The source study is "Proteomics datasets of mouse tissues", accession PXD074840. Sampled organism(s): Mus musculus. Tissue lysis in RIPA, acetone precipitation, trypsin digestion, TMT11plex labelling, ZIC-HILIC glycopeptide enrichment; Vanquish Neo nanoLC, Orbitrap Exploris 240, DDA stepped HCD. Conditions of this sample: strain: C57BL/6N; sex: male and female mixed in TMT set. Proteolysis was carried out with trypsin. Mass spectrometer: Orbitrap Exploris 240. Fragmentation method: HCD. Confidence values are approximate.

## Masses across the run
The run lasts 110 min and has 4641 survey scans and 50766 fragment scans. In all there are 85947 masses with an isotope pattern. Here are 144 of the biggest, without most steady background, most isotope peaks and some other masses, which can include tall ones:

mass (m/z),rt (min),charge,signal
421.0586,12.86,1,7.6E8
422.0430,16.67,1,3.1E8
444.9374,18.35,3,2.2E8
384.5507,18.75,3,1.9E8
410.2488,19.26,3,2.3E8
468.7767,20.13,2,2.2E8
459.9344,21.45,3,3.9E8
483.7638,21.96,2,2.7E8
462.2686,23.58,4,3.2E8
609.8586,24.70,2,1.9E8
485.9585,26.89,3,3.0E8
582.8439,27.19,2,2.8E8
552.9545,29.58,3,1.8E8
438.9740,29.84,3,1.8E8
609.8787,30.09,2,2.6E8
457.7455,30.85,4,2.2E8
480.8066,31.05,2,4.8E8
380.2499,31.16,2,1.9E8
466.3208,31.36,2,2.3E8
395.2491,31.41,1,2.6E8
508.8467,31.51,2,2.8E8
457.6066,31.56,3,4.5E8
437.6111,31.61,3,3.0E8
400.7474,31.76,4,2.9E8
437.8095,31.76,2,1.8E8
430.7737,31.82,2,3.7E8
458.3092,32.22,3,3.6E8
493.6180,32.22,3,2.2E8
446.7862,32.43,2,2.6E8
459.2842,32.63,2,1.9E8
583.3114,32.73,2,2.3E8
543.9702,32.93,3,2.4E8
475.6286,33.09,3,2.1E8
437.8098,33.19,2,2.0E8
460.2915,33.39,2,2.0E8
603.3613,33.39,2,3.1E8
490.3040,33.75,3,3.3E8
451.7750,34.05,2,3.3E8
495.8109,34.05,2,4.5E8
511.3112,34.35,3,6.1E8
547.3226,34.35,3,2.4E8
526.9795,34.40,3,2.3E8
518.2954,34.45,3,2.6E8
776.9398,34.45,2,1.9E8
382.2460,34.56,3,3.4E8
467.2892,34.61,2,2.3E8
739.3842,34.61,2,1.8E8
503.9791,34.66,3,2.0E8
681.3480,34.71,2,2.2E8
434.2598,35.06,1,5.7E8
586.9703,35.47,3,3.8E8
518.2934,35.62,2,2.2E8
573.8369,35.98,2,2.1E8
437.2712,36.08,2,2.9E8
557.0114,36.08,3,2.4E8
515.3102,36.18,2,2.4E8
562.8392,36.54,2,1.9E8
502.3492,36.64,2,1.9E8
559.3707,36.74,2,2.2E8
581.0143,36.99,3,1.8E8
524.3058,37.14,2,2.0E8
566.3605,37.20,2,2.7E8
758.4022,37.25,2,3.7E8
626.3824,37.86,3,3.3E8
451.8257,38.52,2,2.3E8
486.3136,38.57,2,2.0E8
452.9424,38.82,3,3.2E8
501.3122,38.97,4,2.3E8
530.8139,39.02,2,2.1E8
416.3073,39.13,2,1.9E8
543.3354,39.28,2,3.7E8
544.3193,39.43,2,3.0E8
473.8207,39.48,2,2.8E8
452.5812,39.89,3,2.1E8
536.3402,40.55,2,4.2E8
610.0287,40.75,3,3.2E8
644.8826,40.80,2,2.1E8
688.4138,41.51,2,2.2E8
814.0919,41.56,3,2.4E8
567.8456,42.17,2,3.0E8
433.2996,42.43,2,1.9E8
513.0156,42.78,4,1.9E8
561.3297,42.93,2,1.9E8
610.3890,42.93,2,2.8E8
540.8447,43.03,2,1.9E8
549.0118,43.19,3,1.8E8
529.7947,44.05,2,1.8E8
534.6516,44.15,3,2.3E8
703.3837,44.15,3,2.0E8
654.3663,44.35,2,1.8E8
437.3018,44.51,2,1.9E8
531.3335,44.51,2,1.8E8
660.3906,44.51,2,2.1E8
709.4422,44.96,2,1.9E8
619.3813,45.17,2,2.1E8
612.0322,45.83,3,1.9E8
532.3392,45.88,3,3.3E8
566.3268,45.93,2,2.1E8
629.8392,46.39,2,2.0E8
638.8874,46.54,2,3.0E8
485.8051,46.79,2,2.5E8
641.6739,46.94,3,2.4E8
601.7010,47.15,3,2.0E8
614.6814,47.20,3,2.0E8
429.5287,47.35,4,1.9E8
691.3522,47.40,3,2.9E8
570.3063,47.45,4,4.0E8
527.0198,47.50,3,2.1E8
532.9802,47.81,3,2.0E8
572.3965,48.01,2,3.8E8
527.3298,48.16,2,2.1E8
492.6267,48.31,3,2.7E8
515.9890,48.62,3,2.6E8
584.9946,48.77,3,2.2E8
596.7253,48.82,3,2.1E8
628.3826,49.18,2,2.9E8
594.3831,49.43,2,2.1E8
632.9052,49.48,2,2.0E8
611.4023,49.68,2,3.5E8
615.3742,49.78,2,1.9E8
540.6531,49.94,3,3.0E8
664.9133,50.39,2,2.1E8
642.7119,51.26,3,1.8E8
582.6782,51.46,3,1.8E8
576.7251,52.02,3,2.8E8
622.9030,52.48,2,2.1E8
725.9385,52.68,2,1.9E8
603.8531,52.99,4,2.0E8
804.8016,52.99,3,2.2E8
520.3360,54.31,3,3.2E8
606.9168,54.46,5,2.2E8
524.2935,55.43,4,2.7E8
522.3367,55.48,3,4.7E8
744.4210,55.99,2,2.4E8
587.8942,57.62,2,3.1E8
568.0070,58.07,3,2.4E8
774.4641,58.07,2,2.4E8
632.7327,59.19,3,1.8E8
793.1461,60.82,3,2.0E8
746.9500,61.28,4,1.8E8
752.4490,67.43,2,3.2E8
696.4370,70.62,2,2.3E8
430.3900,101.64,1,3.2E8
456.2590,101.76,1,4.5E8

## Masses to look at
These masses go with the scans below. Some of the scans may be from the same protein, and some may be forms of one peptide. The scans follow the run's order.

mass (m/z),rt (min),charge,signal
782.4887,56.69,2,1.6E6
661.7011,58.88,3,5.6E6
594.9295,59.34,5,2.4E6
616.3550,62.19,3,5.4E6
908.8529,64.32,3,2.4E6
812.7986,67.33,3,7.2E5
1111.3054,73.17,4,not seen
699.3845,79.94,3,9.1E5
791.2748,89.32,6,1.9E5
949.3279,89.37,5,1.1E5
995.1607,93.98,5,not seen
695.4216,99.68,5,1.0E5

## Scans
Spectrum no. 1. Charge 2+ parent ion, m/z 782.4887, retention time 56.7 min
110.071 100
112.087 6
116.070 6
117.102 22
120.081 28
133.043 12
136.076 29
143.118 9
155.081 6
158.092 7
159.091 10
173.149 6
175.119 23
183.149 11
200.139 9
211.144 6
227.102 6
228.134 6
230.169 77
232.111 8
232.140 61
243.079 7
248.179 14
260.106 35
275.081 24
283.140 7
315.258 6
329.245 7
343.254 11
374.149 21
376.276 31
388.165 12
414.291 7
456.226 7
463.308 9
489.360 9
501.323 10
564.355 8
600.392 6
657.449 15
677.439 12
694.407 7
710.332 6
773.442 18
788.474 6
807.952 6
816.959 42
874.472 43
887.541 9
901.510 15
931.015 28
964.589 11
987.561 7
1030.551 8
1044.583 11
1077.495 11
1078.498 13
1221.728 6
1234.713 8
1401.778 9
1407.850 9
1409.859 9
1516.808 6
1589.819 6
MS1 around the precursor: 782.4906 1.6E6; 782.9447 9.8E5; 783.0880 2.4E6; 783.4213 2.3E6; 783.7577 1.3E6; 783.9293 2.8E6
Peptide: (tmt)-LASVSTVLTSK(tmt) (about even); else (tmt)-IASVSTVLTSK(tmt) (about even)
I/L variants: identical fragment masses.
Interpreted peaks, assuming the first:
376.28 → y1 +K(tmt)
463.31 → y2 +S
564.36 → y3 +T
677.44 → y4 +L
964.59 → y7 +STV
1221.73 → y10 +ASV
343.25 → b1 +(tmt)-L
414.29 → b2 +A
501.32 → b3 +S
600.39 → b4 +V
788.47 → b6 +ST
887.54 → b7 +V
315.26 → a1
230.17 → intact tag

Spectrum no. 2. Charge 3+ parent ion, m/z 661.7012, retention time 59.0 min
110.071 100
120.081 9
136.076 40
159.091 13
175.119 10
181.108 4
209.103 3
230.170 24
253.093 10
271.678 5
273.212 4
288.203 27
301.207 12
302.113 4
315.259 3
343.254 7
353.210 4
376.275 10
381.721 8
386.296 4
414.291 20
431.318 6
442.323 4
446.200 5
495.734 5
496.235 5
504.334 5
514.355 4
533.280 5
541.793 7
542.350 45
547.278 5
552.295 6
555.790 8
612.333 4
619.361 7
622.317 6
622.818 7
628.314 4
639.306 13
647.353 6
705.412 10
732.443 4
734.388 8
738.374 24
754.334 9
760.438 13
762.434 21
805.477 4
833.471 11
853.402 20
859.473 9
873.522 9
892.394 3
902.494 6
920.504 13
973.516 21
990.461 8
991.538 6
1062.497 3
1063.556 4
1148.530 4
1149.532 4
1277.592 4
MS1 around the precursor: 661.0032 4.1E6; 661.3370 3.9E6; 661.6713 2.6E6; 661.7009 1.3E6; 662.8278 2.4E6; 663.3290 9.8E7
Peptide: (tmt)-IVTGGSDNHLILMDLR (almost certain)
Interpreted peaks:
175.12 → y1 +R
288.20 → y2 +L
647.35 → y5 +LMD
760.44 → y6 +I
873.52 → y7 +L
343.25 → b1 +(tmt)-I
442.32 → b2 +V
859.47 → b7
973.52 → b8 +N
555.79 → b9^2 +H
612.33 → b10^2 +L
547.28 → b9-NH3^2
315.26 → a1
110.07 → imm(H)
230.17 → intact tag
Looks chimeric with: (tmt)-AIQYGASAHDWMFRV, charge 3, m/z 661.00; its peaks: b2 414.29, b3 542.35, y4 552.30, b4 705.41, y5 738.37, b5 762.43, b6 833.47, y6 853.40, b7 920.50, y7 990.46, b8 991.54, y9 1148.53

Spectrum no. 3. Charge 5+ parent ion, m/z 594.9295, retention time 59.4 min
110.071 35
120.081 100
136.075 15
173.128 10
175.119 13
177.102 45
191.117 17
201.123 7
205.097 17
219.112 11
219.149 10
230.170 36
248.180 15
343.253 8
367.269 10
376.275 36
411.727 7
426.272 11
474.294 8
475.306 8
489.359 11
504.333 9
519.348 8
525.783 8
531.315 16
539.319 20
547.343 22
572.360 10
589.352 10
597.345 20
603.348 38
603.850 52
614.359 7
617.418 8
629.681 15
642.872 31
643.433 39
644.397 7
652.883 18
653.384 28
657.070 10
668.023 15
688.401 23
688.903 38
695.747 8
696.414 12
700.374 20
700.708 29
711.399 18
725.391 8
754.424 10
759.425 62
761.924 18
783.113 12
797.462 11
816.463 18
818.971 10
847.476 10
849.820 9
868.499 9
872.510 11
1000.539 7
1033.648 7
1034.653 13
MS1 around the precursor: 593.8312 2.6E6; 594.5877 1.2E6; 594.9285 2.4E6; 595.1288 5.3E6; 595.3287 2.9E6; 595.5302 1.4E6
Peptide: (tmt)-IMGLDLPDGGHLTHGFMTDK(tmt)K(tmt) (almost certain)
Interpreted peaks:
376.28 → y1 +K(tmt)
367.27 → y2^2 +K(tmt)
475.31 → y4^2 +TD
614.36 → y6^2 +FM
642.87 → y7^2 +G
711.40 → y8^2 +H
761.92 → y9^2 +T
629.68 → y13^3
668.02 → y14^3 +D
700.37 → y15^3 +P
343.25 → b1 +(tmt)-I
474.29 → b2 +M
531.32 → b3 +G
644.40 → b4 +L
759.43 → b5 +D
872.51 → b6 +L
110.07 → imm(H)
120.08 → imm(F)
230.17 → intact tag
700.71 → y15^3+i

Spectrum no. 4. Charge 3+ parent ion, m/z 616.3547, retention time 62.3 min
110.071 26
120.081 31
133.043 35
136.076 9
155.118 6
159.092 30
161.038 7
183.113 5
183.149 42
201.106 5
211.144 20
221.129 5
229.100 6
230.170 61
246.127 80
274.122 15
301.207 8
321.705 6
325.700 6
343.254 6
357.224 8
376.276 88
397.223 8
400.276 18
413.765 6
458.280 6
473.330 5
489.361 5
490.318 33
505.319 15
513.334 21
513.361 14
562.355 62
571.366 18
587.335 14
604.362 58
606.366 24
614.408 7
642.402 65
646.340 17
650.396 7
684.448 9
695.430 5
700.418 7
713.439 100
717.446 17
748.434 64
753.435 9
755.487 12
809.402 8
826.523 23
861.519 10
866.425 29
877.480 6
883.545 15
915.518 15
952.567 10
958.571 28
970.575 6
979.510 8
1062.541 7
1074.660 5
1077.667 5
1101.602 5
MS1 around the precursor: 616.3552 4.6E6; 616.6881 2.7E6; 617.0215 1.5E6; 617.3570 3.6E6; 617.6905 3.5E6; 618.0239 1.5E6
Peptide: (tmt)-AVLEALGSC(cam)LNNK(tmt) (almost certain)
Interpreted peaks:
376.28 → y1 +K(tmt)
490.32 → y2 +N
604.36 → y3 +N
717.45 → y4 +L
877.48 → y5 +C(cam)
301.21 → b1 +(tmt)-A
400.28 → b2 +V
513.36 → b3 +L
642.40 → b4 +E
713.44 → b5 +A
826.52 → b6 +L
883.55 → b7 +G
970.58 → b8 +S
587.34 → y3-NH3
700.42 → y4-NH3
695.43 → b5-H2O
952.57 → b8-H2O
614.41 → a4
133.04 → imm(C(cam))
230.17 → intact tag

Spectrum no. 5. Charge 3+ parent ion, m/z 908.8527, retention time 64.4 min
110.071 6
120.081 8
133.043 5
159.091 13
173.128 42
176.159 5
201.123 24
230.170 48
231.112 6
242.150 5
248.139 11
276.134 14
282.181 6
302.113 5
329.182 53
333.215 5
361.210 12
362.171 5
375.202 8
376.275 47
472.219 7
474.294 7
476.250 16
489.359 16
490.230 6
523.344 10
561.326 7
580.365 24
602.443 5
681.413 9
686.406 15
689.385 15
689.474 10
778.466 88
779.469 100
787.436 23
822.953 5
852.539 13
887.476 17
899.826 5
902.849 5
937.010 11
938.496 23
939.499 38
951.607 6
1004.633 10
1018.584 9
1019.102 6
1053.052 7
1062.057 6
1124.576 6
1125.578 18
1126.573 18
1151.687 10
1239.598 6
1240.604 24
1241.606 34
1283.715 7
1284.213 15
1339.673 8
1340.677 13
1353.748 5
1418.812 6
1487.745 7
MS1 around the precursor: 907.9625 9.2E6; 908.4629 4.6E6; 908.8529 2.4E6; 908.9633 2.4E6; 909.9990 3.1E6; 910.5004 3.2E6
Peptide: (tmt)-MLSQPLK(tmt)DSDAEVYSIIK(tmt) (almost certain)
Interpreted peaks:
376.28 → y1 +K(tmt)
489.36 → y2 +I
602.44 → y3 +I
689.47 → y4 +S
852.54 → y5 +Y
951.61 → y6 +V
1151.69 → y8 +AE
1353.75 → y10 +SD
1018.58 → y14^2
361.21 → b1 +(tmt)-M
474.29 → b2 +L
561.33 → b3 +S
689.39 → b4 +Q
686.41 → b8^2
787.44 → b10^2 +SD
822.95 → b11^2 +A
887.48 → b12^2 +E
937.01 → b13^2 +V
1062.06 → b15^2 +YS
1053.05 → b15-H2O^2
333.22 → a1
902.85 → precursor-H2O^3
329.18 → int(LSQ)
230.17 → intact tag

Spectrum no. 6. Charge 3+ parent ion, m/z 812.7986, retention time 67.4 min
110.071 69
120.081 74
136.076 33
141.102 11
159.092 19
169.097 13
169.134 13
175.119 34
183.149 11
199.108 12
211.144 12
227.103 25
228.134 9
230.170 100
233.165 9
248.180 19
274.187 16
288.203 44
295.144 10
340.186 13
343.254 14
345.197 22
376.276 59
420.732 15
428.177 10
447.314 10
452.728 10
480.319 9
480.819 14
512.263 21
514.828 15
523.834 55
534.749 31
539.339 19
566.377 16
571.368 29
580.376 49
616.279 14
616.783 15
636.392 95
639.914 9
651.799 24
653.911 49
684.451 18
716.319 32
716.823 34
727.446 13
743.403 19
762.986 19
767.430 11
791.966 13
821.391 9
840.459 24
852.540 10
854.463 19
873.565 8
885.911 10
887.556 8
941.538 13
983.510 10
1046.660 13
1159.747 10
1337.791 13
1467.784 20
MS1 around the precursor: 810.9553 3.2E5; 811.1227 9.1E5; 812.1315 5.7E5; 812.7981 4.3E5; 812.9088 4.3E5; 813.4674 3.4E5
Peptide: (tmt)-K(tmt)ISATSIFFESMPYK(tmt) (almost certain)
Interpreted peaks:
376.28 → y1 +K(tmt)
539.34 → y2 +Y
636.39 → y3 +P
767.43 → y4 +M
854.46 → y5 +S
983.51 → y6 +E
480.32 → b5^2
1046.66 → b6 +S
523.83 → b6^2
1159.75 → b7 +I
580.38 → b7^2
653.91 → b8^2 +F
727.45 → b9^2 +F
791.97 → b10^2 +E
514.83 → b6-H2O^2
571.37 → b7-H2O^2
120.08 → imm(F)
136.08 → imm(Y)
230.17 → intact tag

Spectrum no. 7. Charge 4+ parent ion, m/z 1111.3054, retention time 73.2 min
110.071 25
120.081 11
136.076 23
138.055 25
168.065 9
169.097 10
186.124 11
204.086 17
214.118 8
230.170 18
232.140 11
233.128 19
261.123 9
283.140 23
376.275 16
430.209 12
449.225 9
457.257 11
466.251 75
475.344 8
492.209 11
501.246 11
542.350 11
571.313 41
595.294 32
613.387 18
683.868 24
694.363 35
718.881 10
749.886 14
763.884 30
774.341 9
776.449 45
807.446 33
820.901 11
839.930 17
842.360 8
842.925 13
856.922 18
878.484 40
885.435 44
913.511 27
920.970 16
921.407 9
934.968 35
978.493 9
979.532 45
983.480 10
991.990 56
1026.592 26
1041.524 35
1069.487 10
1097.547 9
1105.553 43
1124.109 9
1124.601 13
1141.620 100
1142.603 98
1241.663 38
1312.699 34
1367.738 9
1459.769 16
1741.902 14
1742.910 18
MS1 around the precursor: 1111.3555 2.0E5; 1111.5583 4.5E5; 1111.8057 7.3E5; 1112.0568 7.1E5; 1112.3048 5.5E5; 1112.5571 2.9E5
Peptide: (tmt)-ALQAYHLDPQC(cam)WGVNVQPYSGSPANFAVYTALVEPHGR (almost certain)
Interpreted peaks:
232.14 → y2 +GR
466.25 → y4 +PH
595.29 → y5 +E
694.36 → y6 +V
807.45 → y7 +L
878.48 → y8 +A
979.53 → y9 +T
1142.60 → y10 +Y
1241.66 → y11 +V
1312.70 → y12 +A
1459.77 → y13 +F
1741.90 → y16 +PAN
542.35 → b3 +(tmt)-ALQ
613.39 → b4 +A
776.45 → b5 +Y
913.51 → b6 +H
457.26 → b6^2
1026.59 → b7 +L
1141.62 → b8 +D
571.31 → b8^2
683.87 → b10^2 +PQ
763.88 → b11^2 +C(cam)
856.92 → b12^2 +W
885.44 → b13^2 +G
934.97 → b14^2 +V
991.99 → b15^2 +N
1041.52 → b16^2 +V
1105.55 → b17^2 +Q
449.23 → y4-NH3
1124.60 → b8-NH3
983.48 → b15-NH3^2
169.10 → int(PA)
186.12 → int(VN-CO)
214.12 → int(VN)
233.13 → int(PY-CO)
261.12 → int(PY)
283.14 → int(PAN)
430.21 → int(PANF)
492.21 → int(PYSGS)
501.25 → int(PANFA)
110.07 → imm(H)
120.08 → imm(F)
136.08 → imm(Y)
230.17 → intact tag
1742.91 → y16+i

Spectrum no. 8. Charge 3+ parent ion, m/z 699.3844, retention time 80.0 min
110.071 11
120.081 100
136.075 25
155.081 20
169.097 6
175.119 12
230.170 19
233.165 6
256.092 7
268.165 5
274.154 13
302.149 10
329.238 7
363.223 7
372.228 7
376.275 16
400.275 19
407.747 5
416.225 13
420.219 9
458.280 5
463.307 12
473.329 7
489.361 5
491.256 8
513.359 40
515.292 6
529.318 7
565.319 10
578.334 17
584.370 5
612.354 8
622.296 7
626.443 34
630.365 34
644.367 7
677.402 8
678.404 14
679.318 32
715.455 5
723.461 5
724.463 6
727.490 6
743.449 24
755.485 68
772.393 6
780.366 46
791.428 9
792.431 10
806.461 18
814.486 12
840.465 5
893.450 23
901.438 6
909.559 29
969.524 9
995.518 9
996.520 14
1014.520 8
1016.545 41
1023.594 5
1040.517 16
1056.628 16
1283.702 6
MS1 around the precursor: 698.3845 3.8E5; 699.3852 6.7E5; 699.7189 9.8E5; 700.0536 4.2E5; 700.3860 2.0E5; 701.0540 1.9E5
Peptide: (tmt)-VAIIEPGFFLTGMASSAR (almost certain)
Interpreted peaks:
175.12 → y1 +R
420.22 → y4 +SSA
491.26 → y5 +A
622.30 → y6 +M
679.32 → y7 +G
780.37 → y8 +T
893.45 → y9 +L
1040.52 → y10 +F
329.24 → b1 +(tmt)-V
400.28 → b2 +A
513.36 → b3 +I
626.44 → b4 +I
755.49 → b5 +E
909.56 → b7 +PG
1056.63 → b8 +F
727.49 → a5
155.08 → int(PG)
302.15 → int(PGF)
120.08 → imm(F)
230.17 → intact tag

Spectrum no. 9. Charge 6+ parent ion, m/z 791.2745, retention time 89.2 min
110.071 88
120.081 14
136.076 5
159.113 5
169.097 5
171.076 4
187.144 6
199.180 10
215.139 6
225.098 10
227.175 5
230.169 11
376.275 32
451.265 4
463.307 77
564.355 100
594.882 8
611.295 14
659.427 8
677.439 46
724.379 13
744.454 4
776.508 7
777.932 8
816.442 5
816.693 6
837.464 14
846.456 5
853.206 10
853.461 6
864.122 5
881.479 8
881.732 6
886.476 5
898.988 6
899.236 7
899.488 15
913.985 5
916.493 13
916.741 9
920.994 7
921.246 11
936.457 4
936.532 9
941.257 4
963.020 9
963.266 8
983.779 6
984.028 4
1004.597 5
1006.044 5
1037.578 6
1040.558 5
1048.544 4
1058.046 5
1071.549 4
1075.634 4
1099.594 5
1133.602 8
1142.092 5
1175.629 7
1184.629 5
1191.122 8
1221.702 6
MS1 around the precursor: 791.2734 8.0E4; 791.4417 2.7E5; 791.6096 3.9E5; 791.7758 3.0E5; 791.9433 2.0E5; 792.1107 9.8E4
Peptide: LLSHC(cam)LLVTLASHHPADFTPAVHASLDK(tmt)FLASVSTVLTSK(tmt) (about even); else LLSHC(cam)LLVTLASHHPADFTPAVHASLDK(tmt)FIASVSTVLTSK(tmt) (about even)
I/L variants: identical fragment masses.
Interpreted peaks, assuming the first:
376.28 → y1 +K(tmt)
463.31 → y2 +S
564.36 → y3 +T
677.44 → y4 +L
776.51 → y5 +V
227.18 → b2 +LL
451.27 → b4 +SH
611.30 → b5 +C(cam)
724.38 → b6 +L
837.46 → b7 +L
936.53 → b8 +V
1037.58 → b9 +T
1221.70 → b11 +LA
1191.12 → b22^2
659.43 → y4-H2O
1048.54 → b19-H2O^2
199.18 → a2
169.10 → int(PA)
187.14 → int(TL-CO)
215.14 → int(TL)
225.10 → int(SH)
110.07 → imm(H)
120.08 → imm(F)
230.17 → intact tag

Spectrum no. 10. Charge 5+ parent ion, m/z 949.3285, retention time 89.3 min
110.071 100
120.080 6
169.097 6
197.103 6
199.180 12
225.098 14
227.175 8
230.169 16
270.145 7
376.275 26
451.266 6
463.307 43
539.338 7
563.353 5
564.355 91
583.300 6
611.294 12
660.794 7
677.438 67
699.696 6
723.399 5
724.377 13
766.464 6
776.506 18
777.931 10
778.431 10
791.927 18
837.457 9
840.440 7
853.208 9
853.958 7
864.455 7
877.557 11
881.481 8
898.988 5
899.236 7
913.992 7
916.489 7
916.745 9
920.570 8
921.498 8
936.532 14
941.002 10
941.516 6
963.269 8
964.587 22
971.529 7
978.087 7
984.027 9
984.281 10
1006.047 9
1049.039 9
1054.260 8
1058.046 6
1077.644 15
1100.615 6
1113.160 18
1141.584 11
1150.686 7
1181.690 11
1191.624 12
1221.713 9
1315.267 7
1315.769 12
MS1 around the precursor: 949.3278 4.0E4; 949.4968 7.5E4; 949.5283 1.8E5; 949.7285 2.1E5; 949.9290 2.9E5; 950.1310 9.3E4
Peptide: LLSHC(cam)LLVTLASHHPADFTPAVHASLDK(tmt)FLASVSTVLTSK(tmt) (about even); else LLSHC(cam)LLVTLASHHPADFTPAVHASLDK(tmt)FIASVSTVLTSK(tmt) (about even)
I/L variants: identical fragment masses.
Interpreted peaks, assuming the first:
376.28 → y1 +K(tmt)
463.31 → y2 +S
564.36 → y3 +T
677.44 → y4 +L
776.51 → y5 +V
877.56 → y6 +T
964.59 → y7 +S
1077.64 → y16^2
1113.16 → y17^2 +A
1181.69 → y18^2 +H
1315.27 → y21^2 +PAV
1054.26 → y26^3
227.18 → b2 +LL
451.27 → b4 +SH
611.29 → b5 +C(cam)
724.38 → b6 +L
837.46 → b7 +L
936.53 → b8 +V
723.40 → b13^2
791.93 → b14^2 +H
1141.58 → b21^2
199.18 → a2
583.30 → a5
169.10 → int(PA)
197.10 → int(SH-CO)
225.10 → int(SH)
270.15 → int(TPA)
110.07 → imm(H)
120.08 → imm(F)
230.17 → intact tag
1315.77 → y21^2+i

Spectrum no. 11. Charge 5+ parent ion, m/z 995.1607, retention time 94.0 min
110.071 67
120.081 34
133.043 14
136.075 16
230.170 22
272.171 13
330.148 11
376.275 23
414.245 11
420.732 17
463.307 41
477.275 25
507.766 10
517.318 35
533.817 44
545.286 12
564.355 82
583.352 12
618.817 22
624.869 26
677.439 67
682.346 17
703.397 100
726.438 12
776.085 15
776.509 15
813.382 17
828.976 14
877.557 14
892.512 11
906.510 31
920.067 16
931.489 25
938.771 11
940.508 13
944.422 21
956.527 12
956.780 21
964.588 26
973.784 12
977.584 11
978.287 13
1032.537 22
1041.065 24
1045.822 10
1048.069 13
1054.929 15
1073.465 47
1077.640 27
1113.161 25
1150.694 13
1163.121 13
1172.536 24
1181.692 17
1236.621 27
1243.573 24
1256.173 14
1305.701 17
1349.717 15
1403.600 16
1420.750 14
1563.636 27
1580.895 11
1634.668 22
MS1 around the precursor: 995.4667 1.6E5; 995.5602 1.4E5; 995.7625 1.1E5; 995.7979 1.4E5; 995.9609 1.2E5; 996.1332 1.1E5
Peptide: (tmt)-LLSHC(cam)LLVTLASHHPADFTPAVHASLDK(tmt)FLASVSTVLTSK(tmt) (about even); else (tmt)-LLSHC(cam)LLVTLASHHPADFTPAVHASLDK(tmt)FIASVSTVLTSK(tmt) (about even)
I/L variants: identical fragment masses.
Interpreted peaks, assuming the first:
376.28 → y1 +K(tmt)
463.31 → y2 +S
564.36 → y3 +T
677.44 → y4 +L
776.51 → y5 +V
877.56 → y6 +T
964.59 → y7 +S
1150.69 → y9 +SV
920.07 → y13^2
977.58 → y14^2 +D
1077.64 → y16^2 +SL
1113.16 → y17^2 +A
1181.69 → y18^2 +H
1580.90 → y26^2
420.73 → b5^2
477.28 → b6^2 +L
533.82 → b7^2 +L
583.35 → b8^2 +V
906.51 → b14^2
1048.07 → b17^2 +PAD
1256.17 → b21^2
1305.70 → b22^2 +V
624.87 → b9-H2O^2
828.98 → b13-H2O^2
1163.12 → b19-H2O^2
110.07 → imm(H)
120.08 → imm(F)
133.04 → imm(C(cam))
230.17 → intact tag
Looks chimeric with: (tmt)-SSLWPMTFGLAC(cam)C(cam)AVEMMHMAAPR, charge 3, m/z 995.13; its peaks: y2 272.17, y4 414.25, b3 517.32, y5 545.29, y6 682.35, b4 703.40, y7 813.38, b6 931.49, y8 944.42, b7 1032.54, y9 1073.47, y10 1172.54, b9 1236.62, y11 1243.57, b10 1349.72, y12 1403.60, b11 1420.75, y13 1563.64, y14 1634.67

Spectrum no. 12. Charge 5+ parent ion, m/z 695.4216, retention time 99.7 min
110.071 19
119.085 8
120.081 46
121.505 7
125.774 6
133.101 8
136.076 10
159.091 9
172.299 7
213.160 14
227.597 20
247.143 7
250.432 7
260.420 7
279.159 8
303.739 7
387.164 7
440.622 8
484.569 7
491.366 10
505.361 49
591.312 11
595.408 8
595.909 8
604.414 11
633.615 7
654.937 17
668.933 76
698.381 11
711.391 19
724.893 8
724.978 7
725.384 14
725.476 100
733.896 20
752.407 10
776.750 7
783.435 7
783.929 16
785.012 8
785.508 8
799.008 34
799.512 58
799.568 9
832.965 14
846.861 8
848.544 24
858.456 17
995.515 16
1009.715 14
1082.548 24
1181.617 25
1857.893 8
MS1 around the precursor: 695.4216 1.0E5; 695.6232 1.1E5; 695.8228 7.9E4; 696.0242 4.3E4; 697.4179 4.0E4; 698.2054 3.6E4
Peptide: (tmt)-LK(tmt)VPIPTELFVIVVATIVSHFGQLHTR (almost certain)
Interpreted peaks:
711.39 → y6
858.46 → y7 +F
995.52 → y8 +H
1082.55 → y9 +S
1181.62 → y10 +V
591.31 → y10^2
698.38 → y12^2 +TI
733.90 → y13^2 +A
783.44 → y14^2 +V
832.97 → y15^2 +V
1009.72 → b5
505.36 → b5^2
604.41 → b7^2 +PT
668.93 → b8^2 +E
725.48 → b9^2 +L
799.01 → b10^2 +F
848.54 → b11^2 +V
724.89 → y13-H2O^2
725.38 → y13-NH3^2
595.41 → b7-H2O^2
213.16 → int(VI)
247.14 → int(FV)
110.07 → imm(H)
120.08 → imm(F)
595.91 → b7-H2O^2+i
799.51 → b10^2+i

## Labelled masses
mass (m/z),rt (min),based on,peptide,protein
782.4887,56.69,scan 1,(tmt)-LASVSTVLTSK(tmt) (I or L uncertain),Hba (or a close relative)
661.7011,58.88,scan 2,(tmt)-IVTGGSDNHLILMDLR,Shmt1
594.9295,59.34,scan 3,(tmt)-IMGLDLPDGGHLTHGFMTDK(tmt)K(tmt),Shmt1
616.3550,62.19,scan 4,(tmt)-AVLEALGSC(cam)LNNK(tmt),Shmt1
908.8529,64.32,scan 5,(tmt)-MLSQPLK(tmt)DSDAEVYSIIK(tmt),Shmt1
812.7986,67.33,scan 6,(tmt)-K(tmt)ISATSIFFESMPYK(tmt),Shmt1
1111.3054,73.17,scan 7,(tmt)-ALQAYHLDPQC(cam)WGVNVQPYSGSPANFAVYTALVEPHGR,Shmt1
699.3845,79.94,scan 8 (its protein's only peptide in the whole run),(tmt)-VAIIEPGFFLTGMASSAR,Rdh19 (rests on one peptide)
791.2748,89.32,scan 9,LLSHC(cam)LLVTLASHHPADFTPAVHASLDK(tmt)FLASVSTVLTSK(tmt) (I or L uncertain),Hba (or a close relative)
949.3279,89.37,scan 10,LLSHC(cam)LLVTLASHHPADFTPAVHASLDK(tmt)FLASVSTVLTSK(tmt) (I or L uncertain),Hba (or a close relative)
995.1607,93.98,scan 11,(tmt)-LLSHC(cam)LLVTLASHHPADFTPAVHASLDK(tmt)FLASVSTVLTSK(tmt) (I or L uncertain),Hba (or a close relative)
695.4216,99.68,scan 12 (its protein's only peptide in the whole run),(tmt)-LK(tmt)VPIPTELFVIVVATIVSHFGQLHTR,Slc26a1 (rests on one peptide)

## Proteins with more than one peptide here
- Scans 1, 9, 10 and 11: 2 peptides of Hemoglobin subunit alpha (Hba, P01942). These scans cover residues 101-140 of its 142 residues.
- Scans 2, 3, 4, 5, 6 and 7: 6 peptides of Serine hydroxymethyltransferase, cytosolic (Shmt1, P50431). These scans cover residues 15-32, 54-66, 94-167 and 343-358 of its 478 residues.